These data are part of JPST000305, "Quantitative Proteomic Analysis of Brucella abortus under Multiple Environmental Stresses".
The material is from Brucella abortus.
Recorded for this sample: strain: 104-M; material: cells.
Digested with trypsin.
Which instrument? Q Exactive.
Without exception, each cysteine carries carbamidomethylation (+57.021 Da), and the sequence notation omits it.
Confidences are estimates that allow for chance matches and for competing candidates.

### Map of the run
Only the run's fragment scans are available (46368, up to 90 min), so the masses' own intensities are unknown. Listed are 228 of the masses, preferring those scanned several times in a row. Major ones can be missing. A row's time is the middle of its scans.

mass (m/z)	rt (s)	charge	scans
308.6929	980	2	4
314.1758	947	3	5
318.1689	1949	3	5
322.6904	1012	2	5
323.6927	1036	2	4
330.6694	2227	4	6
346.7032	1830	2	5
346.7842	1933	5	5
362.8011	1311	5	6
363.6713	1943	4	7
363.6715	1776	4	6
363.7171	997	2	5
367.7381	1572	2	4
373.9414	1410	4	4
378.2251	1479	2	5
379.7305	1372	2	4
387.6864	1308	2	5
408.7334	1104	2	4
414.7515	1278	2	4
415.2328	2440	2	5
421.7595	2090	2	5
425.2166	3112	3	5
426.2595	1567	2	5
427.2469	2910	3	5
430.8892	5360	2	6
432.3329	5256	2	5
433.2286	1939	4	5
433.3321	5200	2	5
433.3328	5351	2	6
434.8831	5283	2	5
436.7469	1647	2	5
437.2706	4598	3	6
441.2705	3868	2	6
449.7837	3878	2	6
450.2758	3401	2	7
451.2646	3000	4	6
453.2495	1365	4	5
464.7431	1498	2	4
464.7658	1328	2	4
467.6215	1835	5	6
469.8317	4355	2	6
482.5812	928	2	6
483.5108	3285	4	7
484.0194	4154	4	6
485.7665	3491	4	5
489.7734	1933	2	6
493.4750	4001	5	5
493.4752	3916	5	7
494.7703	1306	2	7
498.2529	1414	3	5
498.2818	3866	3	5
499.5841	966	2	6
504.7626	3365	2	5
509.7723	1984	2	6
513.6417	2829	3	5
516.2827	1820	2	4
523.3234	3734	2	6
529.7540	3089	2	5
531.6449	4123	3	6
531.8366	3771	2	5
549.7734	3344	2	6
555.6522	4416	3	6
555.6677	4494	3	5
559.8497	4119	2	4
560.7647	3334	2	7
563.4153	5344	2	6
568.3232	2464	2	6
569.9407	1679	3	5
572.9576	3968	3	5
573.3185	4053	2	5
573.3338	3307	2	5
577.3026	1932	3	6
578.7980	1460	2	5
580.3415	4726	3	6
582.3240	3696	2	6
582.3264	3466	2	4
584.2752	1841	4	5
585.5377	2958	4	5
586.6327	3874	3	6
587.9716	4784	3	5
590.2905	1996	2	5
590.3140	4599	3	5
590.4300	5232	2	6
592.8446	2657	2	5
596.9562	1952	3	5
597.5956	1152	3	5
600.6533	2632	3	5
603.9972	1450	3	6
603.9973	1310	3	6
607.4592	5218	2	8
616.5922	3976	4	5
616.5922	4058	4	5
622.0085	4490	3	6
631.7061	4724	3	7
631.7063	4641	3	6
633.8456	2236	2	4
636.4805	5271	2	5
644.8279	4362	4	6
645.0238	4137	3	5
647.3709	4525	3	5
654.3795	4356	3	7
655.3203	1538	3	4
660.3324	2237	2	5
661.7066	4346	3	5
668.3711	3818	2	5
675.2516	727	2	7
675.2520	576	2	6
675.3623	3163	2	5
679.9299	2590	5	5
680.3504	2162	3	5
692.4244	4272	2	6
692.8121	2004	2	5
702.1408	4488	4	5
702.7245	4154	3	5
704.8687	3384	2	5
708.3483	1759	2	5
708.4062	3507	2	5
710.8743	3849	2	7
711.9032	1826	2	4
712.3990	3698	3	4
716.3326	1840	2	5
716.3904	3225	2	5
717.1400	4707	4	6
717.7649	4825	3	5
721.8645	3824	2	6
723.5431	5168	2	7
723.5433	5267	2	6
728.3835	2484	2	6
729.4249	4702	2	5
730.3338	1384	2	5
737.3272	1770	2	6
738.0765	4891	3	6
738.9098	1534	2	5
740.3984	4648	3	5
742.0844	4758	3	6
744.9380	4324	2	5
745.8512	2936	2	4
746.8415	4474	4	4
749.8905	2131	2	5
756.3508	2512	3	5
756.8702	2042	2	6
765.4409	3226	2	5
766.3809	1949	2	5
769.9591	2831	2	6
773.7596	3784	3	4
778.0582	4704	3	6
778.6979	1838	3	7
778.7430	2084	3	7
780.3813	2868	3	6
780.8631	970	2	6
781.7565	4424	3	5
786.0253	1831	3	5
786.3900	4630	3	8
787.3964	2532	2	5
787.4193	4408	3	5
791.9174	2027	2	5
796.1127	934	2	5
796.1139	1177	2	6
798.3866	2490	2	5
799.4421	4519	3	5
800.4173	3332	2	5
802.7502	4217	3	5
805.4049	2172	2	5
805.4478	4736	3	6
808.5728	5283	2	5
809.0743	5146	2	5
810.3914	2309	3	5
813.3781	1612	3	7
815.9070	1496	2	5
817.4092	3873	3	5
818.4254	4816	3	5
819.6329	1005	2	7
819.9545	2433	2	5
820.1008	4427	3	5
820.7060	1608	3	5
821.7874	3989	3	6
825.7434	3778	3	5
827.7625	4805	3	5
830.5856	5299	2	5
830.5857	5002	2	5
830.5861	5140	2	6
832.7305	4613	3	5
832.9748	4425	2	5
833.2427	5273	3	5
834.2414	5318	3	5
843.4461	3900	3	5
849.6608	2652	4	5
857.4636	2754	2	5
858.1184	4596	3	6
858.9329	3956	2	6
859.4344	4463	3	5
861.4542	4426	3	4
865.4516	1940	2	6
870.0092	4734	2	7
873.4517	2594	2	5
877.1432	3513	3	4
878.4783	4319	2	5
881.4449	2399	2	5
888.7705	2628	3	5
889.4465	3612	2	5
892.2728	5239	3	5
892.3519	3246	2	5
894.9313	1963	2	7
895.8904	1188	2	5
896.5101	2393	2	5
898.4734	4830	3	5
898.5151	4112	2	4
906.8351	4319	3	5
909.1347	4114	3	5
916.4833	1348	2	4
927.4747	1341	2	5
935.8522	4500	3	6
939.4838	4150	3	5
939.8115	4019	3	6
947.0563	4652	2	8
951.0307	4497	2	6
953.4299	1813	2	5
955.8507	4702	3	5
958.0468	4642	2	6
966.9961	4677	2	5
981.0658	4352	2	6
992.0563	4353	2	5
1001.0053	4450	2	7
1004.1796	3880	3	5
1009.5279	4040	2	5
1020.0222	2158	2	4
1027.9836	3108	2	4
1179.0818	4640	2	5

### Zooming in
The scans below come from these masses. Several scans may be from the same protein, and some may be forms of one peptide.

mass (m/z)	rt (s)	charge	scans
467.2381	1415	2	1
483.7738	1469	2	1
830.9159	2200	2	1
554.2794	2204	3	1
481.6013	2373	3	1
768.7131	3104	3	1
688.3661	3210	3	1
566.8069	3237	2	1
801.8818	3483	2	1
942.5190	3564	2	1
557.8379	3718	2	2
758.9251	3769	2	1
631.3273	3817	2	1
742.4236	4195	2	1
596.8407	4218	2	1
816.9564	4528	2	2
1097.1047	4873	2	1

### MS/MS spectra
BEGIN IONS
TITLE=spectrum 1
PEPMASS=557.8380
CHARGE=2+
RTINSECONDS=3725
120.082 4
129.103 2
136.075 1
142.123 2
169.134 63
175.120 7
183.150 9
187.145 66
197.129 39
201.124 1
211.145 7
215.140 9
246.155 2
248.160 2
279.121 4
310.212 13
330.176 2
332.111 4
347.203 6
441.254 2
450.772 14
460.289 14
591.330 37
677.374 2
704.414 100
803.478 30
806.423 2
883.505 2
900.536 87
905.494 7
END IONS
Fragment annotation: y1 +R = 175.120 | y2 +A = 246.155 | y3 +T = 347.203 | y4 +L = 460.289 | y5 +M = 591.330 | y6 +L = 704.414 | y7 +V = 803.478 | y8 +P = 900.536 | y8^2+ = 450.772 | b2 +TI = 215.140 | y3-NH3 = 330.176 | y8-NH3 = 883.505 | b2-H2O = 197.129 | a2 = 187.145 | int. IP-CO = 183.150 | int. IP = 211.145 | int. IPV = 310.212 | int. PVLM = 441.254
Putative IDs: {"TIPVLMLTAR": 0.99}
From: Flagellar transcriptional regulator FtcR (BruAb1_0623, F8WJP9)

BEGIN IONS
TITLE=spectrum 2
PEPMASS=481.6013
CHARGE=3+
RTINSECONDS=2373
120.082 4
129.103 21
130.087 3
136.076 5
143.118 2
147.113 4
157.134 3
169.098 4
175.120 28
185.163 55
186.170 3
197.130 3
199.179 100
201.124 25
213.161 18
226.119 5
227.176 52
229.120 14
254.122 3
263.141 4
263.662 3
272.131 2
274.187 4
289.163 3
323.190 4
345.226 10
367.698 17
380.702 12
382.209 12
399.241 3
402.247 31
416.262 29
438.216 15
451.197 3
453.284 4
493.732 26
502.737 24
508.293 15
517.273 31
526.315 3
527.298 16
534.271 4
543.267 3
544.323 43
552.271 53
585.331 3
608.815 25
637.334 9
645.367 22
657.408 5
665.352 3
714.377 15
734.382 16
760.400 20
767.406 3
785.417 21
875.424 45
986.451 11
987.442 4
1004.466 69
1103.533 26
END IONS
Fragment annotation: y1 +R = 175.120 | y2 +N = 289.163 | y3 +L = 402.247 | y4 +D = 517.273 | y5 +K = 645.367 | y5^2+ = 323.190 | y6 +D = 760.400 | y6^2+ = 380.702 | y7 +D = 875.424 | y7^2+ = 438.216 | y8 +E = 1004.466 | y8^2+ = 502.737 | y9 +V = 1103.533 | y9^2+ = 552.271 | y10^2+ +I = 608.815 | y11^2+ +L = 665.352 | b2 +IL = 227.176 | y8-H2O = 986.451 | y8-NH3 = 987.442 | y8-H2O^2+ = 493.732 | y9-H2O^2+ = 543.267 | a2 = 199.179 | int. IV-CO = 185.163 | int. VE-CO = 201.124 | int. IV = 213.161 | int. VE = 229.120
Putative IDs: {"ILIVEDDKDLNR": 0.99}
From: Flagellar transcriptional regulator FtcR (BruAb1_0623, F8WJP9)
Probably co-isolated: KANVTAEAIQAAVR (3+), giving y2 = 274.187 | y3 = 345.226 | y4 = 416.262 | y5 = 544.323 | y6 = 657.408 | b7 = 714.377 | b8 = 785.417

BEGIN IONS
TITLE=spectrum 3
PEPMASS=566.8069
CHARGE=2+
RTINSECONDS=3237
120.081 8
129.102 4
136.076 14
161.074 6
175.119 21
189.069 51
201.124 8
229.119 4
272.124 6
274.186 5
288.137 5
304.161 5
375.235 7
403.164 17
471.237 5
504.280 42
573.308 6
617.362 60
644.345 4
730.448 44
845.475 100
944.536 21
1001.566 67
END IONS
Fragment annotation: y1 +R = 175.119 | y2 +V = 274.186 | y3 +T = 375.235 | y4 +E = 504.280 | y5 +I = 617.362 | y6 +L = 730.448 | y7 +D = 845.475 | y8 +V = 944.536 | y9 +G = 1001.566 | b2 +MG = 189.069 | b3 +V = 288.137 | b4 +D = 403.164 | a2 = 161.074 | int. TV = 201.124 | int. DL = 229.119 | int. GVD = 272.124
Putative IDs: {"MGVDLIETVR": 0.99}
From: Flagellar transcriptional regulator FtcR (BruAb1_0623, F8WJP9)

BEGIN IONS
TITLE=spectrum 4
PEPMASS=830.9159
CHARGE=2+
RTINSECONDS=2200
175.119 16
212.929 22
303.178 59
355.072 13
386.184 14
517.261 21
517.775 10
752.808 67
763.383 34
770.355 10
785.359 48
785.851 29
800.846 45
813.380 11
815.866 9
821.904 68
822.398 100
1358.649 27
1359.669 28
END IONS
Fragment annotation: y1 +R = 175.119 | y2 +Q = 303.178 | y6 = 763.383 | y8^2+ +NR = 517.261 | b3 +QAW = 386.184 | b11 = 1358.649 | parent-H2O^2+ = 821.904 | parent-NH3^2+ = 822.398
Putative IDs: {"QAWLENRPAYEQR": 0.90}
From: Aldehyde dehydrogenase (BruAb2_0998, Q576Q7)

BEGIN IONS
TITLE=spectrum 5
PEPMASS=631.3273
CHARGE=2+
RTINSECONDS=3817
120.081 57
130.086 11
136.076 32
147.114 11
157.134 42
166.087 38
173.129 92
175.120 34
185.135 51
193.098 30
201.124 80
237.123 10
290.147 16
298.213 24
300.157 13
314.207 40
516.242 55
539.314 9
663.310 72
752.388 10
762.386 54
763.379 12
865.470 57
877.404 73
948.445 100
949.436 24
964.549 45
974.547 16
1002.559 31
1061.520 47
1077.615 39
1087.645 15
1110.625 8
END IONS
Fragment annotation: y1 +R = 175.120 | y2 +D = 290.147 | y4 +PE = 516.242 | y5 +F = 663.310 | y6 +V = 762.386 | y7 +D = 877.404 | y8 +A = 948.445 | y9 +L = 1061.520 | b2 +SL = 201.124 | b3 +L = 314.207 | a2 = 173.129 | int. LLA = 298.213 | int. LAD = 300.157 | immonium F = 120.081
Putative IDs: {"SLLADVFPEDR": 0.99}
From: Aldehyde dehydrogenase (BruAb2_0998, Q576Q7)

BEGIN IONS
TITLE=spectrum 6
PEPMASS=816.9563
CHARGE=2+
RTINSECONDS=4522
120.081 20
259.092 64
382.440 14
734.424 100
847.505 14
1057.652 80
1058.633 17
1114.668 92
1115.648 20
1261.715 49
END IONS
Fragment annotation: y6 = 734.424 | y7 +L = 847.505 | y9 +PL = 1057.652 | y10 +G = 1114.668 | y11 +F = 1261.715 | b2 +EE = 259.092 | immonium F = 120.081
Putative IDs: {"EEIFGPLLPVISYR": 0.90}
From: Aldehyde dehydrogenase (BruAb2_0998, Q576Q7)

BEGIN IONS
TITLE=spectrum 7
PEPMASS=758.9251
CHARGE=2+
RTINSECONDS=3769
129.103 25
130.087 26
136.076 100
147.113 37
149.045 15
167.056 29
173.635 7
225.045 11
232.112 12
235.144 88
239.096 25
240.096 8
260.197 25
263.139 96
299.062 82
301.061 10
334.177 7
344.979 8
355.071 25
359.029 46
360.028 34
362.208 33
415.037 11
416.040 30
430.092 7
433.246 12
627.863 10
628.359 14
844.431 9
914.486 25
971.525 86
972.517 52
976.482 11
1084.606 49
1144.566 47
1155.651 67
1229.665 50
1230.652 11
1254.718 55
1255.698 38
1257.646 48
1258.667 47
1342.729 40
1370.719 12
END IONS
Fragment annotation: none
Putative IDs: none found

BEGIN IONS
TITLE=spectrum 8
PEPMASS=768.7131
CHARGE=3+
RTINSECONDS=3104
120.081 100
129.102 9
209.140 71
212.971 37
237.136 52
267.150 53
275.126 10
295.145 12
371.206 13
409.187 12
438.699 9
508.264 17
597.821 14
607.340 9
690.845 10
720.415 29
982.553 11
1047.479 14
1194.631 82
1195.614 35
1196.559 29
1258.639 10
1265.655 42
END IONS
Fragment annotation: y3 +HSK = 371.206 | y4 +H = 508.264 | y5 +V = 607.340 | y6 +L = 720.415 | y8 +YV = 982.553 | y10 +PD = 1194.631 | y10^2+ = 597.821 | y11 +A = 1265.655 | b2 +FF = 295.145 | b3 +N = 409.187 | y1-H2O = 129.102 | a2 = 267.150 | int. VH-CO = 209.140 | int. VH = 237.136 | int. HH = 275.126 | immonium F = 120.081
Putative IDs: {"FFNAGQTCIAPDYVLVHHSK": 0.90}
From: Aldehyde dehydrogenase (BruAb2_0998, Q576Q7)

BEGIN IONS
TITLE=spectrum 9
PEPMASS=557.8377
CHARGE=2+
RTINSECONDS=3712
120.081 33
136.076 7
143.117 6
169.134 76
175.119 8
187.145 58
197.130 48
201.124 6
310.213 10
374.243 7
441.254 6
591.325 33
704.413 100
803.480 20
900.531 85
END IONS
Same precursor as scan 1 and at about the same time. The peaks in common include that scan's y1, y5, y6, y7 and y8.
Fragment annotation: y1 +R = 175.119 | y5 = 591.325 | y6 +L = 704.413 | y7 +V = 803.480 | y8 +P = 900.531 | b2-H2O = 197.130 | a2 = 187.145 | int. IPV = 310.213 | int. PVLM = 441.254
Putative IDs: {"TIPVLMLTAR": 0.99}
From: Flagellar transcriptional regulator FtcR (BruAb1_0623, F8WJP9)

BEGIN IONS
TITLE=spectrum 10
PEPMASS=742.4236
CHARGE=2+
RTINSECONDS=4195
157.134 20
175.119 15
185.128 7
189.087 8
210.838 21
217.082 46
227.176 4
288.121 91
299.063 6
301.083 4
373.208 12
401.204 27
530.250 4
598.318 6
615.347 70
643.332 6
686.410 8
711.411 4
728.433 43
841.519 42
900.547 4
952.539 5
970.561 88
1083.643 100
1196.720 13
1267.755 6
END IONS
Fragment annotation: y1 +R = 175.119 | y5 = 615.347 | y6 +L = 728.433 | y7 +L = 841.519 | y8 +E = 970.561 | y9 +I = 1083.643 | y10 +I = 1196.720 | y11 +A = 1267.755 | b2 +SE = 217.082 | b3 +A = 288.121 | b4 +I = 401.204 | b6 +IE = 643.332 | y5-NH3 = 598.318 | y6-NH3 = 711.411 | y8-H2O = 952.539 | a2 = 189.087 | a4 = 373.208 | int. AI-CO = 157.134 | int. AI = 185.128 | int. II = 227.176
Putative IDs: {"SEAIIELLPLTER": 0.99}
From: Aldehyde dehydrogenase (BruAb2_0998, Q576Q7)

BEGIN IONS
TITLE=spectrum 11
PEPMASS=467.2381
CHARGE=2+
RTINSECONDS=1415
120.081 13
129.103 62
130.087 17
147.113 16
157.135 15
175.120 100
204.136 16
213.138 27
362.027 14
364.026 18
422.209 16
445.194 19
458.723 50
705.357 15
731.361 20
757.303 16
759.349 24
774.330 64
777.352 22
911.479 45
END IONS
Fragment annotation: none
Putative IDs: no confident match

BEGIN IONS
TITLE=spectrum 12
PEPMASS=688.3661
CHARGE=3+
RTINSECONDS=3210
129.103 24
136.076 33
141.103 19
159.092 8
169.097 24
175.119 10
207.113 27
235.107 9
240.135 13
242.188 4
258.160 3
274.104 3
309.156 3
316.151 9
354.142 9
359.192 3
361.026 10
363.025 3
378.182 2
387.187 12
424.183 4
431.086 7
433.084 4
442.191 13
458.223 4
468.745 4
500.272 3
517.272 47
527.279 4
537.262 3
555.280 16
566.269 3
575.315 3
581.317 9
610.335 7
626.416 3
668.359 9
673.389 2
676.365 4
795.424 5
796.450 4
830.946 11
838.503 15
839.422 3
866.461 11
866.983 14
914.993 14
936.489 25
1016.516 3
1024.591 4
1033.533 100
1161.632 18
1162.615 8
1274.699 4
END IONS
Fragment annotation: y1 +R = 175.119 | y5 = 575.315 | y6 +T = 676.365 | y7 +Y = 839.422 | y8 +P = 936.489 | y8^2+ = 468.745 | y9 +P = 1033.533 | y9^2+ = 517.272 | y10 +K = 1161.632 | y10^2+ = 581.317 | y11 +I = 1274.699 | y14^2+ +SDL = 795.424 | y15^2+ +A = 830.946 | y16^2+ +A = 866.461 | y17^2+ +P = 914.993 | y17^3+ = 610.335 | b2 +YA = 235.107 | y9-NH3 = 1016.516 | a2 = 207.113 | int. AP-CO = 141.103 | int. AP = 169.097 | int. APA = 240.135 | int. IK = 242.188 | int. ASD = 274.104 | int. SDL = 316.151 | int. ASDL = 387.187 | int. PAASD = 442.191 | int. PAASDL = 555.280 | immonium Y = 136.076
Putative IDs: {"YAPAASDLIKPPYTGLTER": 0.99}
From: Aldehyde dehydrogenase (BruAb2_0998, Q576Q7)

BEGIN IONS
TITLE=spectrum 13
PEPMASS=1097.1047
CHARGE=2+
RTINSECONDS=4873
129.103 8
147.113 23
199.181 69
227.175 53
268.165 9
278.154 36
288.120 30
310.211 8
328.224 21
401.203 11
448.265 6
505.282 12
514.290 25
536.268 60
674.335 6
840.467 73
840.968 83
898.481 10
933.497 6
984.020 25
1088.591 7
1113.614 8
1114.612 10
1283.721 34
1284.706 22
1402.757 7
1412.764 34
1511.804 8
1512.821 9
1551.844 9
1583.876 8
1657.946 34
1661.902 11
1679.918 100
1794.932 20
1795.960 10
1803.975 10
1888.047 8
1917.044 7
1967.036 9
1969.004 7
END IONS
Fragment annotation: none
Putative IDs: not identified

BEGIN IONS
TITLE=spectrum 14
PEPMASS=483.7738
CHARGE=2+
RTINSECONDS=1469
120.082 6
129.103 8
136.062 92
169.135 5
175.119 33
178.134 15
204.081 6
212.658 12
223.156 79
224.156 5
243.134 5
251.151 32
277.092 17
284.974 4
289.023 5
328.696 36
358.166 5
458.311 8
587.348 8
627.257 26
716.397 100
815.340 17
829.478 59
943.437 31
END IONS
Fragment annotation: y1 +R = 175.119 | y4 +VLA = 458.311 | y5 +E = 587.348 | y6 +E = 716.397 | y7 +I = 829.478 | b2 +HI = 251.151 | a2 = 223.156 | int. IE = 243.134
Putative IDs: {"HIEEVLAR": 0.99}
From: Flagellar transcriptional regulator FtcR (BruAb1_0623, F8WJP9)

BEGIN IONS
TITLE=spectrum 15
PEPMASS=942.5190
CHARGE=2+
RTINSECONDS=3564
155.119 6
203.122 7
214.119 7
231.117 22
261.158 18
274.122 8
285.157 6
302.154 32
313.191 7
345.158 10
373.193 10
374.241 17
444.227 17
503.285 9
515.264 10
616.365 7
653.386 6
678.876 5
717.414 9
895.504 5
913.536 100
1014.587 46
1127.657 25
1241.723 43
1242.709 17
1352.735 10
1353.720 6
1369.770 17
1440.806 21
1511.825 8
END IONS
Fragment annotation: y3 +GGK = 261.158 | y4 +L = 374.241 | y5 +E = 503.285 | y6 +L = 616.365 | y7 +T = 717.414 | y9 +PV = 913.536 | y10 +T = 1014.587 | y11 +L = 1127.657 | y12 +N = 1241.723 | y13 +Q = 1369.770 | y14 +A = 1440.806 | y15 +A = 1511.825 | b2 +VM = 231.117 | b3 +A = 302.154 | b4 +A = 373.193 | b5 +A = 444.227 | b6 +A = 515.264 | y13-NH3 = 1352.735 | a2 = 203.122 | int. AAA = 214.119 | int. MAA = 274.122 | int. AAAA = 285.157 | int. MAAA = 345.158 | int. PVTLEL = 653.386
Putative IDs: {"VMAAAAQNLTPVTLELGGK": 0.99}
From: Aldehyde dehydrogenase (BruAb2_0998, Q576Q7)

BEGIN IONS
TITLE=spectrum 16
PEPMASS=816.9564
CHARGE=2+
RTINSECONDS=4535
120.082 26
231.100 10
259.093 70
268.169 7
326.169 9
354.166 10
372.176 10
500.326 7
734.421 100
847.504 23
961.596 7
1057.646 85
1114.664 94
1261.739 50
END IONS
Same precursor as scan 6 and at about the same time. Recurring here: that scan's b2, y6, y7, y9, y10 and y11.
Fragment annotation: y6 = 734.421 | y7 +L = 847.504 | y9 +PL = 1057.646 | y10 +G = 1114.664 | y11 +F = 1261.739 | b2 +EE = 259.093 | b3 +I = 372.176 | b3-H2O = 354.166 | a2 = 231.100 | immonium F = 120.082
Putative IDs: {"EEIFGPLLPVISYR": 0.90}
From: Aldehyde dehydrogenase (BruAb2_0998, Q576Q7)

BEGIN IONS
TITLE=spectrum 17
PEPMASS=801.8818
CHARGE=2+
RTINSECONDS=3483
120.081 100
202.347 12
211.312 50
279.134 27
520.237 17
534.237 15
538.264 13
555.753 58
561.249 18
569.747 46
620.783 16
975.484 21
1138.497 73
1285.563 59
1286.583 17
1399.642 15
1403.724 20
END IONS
Fragment annotation: none
Putative IDs: unassigned

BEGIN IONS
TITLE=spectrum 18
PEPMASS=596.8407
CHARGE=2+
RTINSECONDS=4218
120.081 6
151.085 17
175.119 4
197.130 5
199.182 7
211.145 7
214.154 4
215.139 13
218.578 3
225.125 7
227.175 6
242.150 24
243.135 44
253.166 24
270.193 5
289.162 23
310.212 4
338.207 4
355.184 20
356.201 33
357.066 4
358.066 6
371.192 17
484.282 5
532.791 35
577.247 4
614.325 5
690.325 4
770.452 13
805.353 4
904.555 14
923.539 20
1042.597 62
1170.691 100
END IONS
Fragment annotation: none
Putative IDs: no confident match

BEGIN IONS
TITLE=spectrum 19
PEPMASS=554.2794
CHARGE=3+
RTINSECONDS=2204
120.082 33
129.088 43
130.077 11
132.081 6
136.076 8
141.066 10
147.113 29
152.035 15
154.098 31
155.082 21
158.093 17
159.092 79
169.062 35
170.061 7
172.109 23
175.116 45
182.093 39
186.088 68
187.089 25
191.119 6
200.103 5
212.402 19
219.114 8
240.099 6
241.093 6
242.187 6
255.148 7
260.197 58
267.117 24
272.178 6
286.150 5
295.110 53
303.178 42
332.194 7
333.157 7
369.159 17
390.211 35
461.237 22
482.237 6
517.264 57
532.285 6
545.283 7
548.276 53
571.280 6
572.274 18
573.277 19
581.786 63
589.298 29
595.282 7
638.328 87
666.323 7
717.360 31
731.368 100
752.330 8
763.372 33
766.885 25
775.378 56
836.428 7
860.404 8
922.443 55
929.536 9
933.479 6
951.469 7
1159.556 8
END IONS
Same neutral mass as scan 4, in a different charge state and at about the same time. Recurring here: that scan's y1, y2, y6 and y8^2+.
Fragment annotation: y1 +R = 175.116 | y2 +Q = 303.178 | y4 +YE = 595.282 | y5 +A = 666.323 | y6 +P = 763.372 | y8^2+ +NR = 517.264 | y9^2+ +E = 581.786 | y10^2+ +L = 638.328 | y11^2+ +W = 731.368 | y12^2+ +A = 766.885 | b2 +QA = 200.103 | y1-NH3 = 158.093 | y2-NH3 = 286.150 | y9-NH3^2+ = 573.277 | b2-H2O = 182.093 | b3-NH3 = 369.159 | b4-NH3 = 482.237 | a2 = 172.109 | parent-H2O^3+ = 548.276 | immonium Y = 136.076 | immonium W = 159.092
Putative IDs: {"QAWLENRPAYEQR": 0.99}
From: Aldehyde dehydrogenase (BruAb2_0998, Q576Q7)
Probably co-isolated: GQFWQENAK (2+), giving y1 = 147.113 | b2 = 186.088 | y3 = 332.194 | b3 = 333.157 | y4 = 461.237 | y5 = 589.298 | y6 = 775.378 | y7 = 922.443

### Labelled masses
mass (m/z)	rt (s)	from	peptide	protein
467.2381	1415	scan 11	no label	-
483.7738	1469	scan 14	HIEEVLAR	Flagellar transcriptional regulator FtcR (F8WJP9)
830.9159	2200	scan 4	QAWLENRPAYEQR	Aldehyde dehydrogenase (Q576Q7)
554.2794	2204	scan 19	QAWLENRPAYEQR	Aldehyde dehydrogenase (Q576Q7)
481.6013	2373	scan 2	ILIVEDDKDLNR	Flagellar transcriptional regulator FtcR (F8WJP9)
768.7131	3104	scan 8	FFNAGQTCIAPDYVLVHHSK	Aldehyde dehydrogenase (Q576Q7)
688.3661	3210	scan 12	YAPAASDLIKPPYTGLTER	Aldehyde dehydrogenase (Q576Q7)
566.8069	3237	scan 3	MGVDLIETVR	Flagellar transcriptional regulator FtcR (F8WJP9)
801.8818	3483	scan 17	no label	-
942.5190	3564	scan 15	VMAAAAQNLTPVTLELGGK	Aldehyde dehydrogenase (Q576Q7)
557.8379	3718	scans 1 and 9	TIPVLMLTAR	Flagellar transcriptional regulator FtcR (F8WJP9)
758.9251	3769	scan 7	no label	-
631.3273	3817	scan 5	SLLADVFPEDR	Aldehyde dehydrogenase (Q576Q7)
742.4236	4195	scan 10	SEAIIELLPLTER	Aldehyde dehydrogenase (Q576Q7)
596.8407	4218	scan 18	no label	-
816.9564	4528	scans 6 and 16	EEIFGPLLPVISYR	Aldehyde dehydrogenase (Q576Q7)
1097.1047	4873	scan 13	no label	-

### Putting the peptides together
- Scans 1, 2, 3, 9 and 14: 4 peptides of Flagellar transcriptional regulator FtcR (BruAb1_0623, F8WJP9). These scans cover residues 3-14, 72-81, 104-111 and 201-210 of its 229 residues.
- Scans 4, 5, 6, 8, 10, 12, 15, 16 and 19: 7 peptides of Aldehyde dehydrogenase (BruAb2_0998, Q576Q7). These scans cover residues 18-30, 157-167, 201-219, 242-261, 309-321, 342-355 and 441-459 of its 466 residues.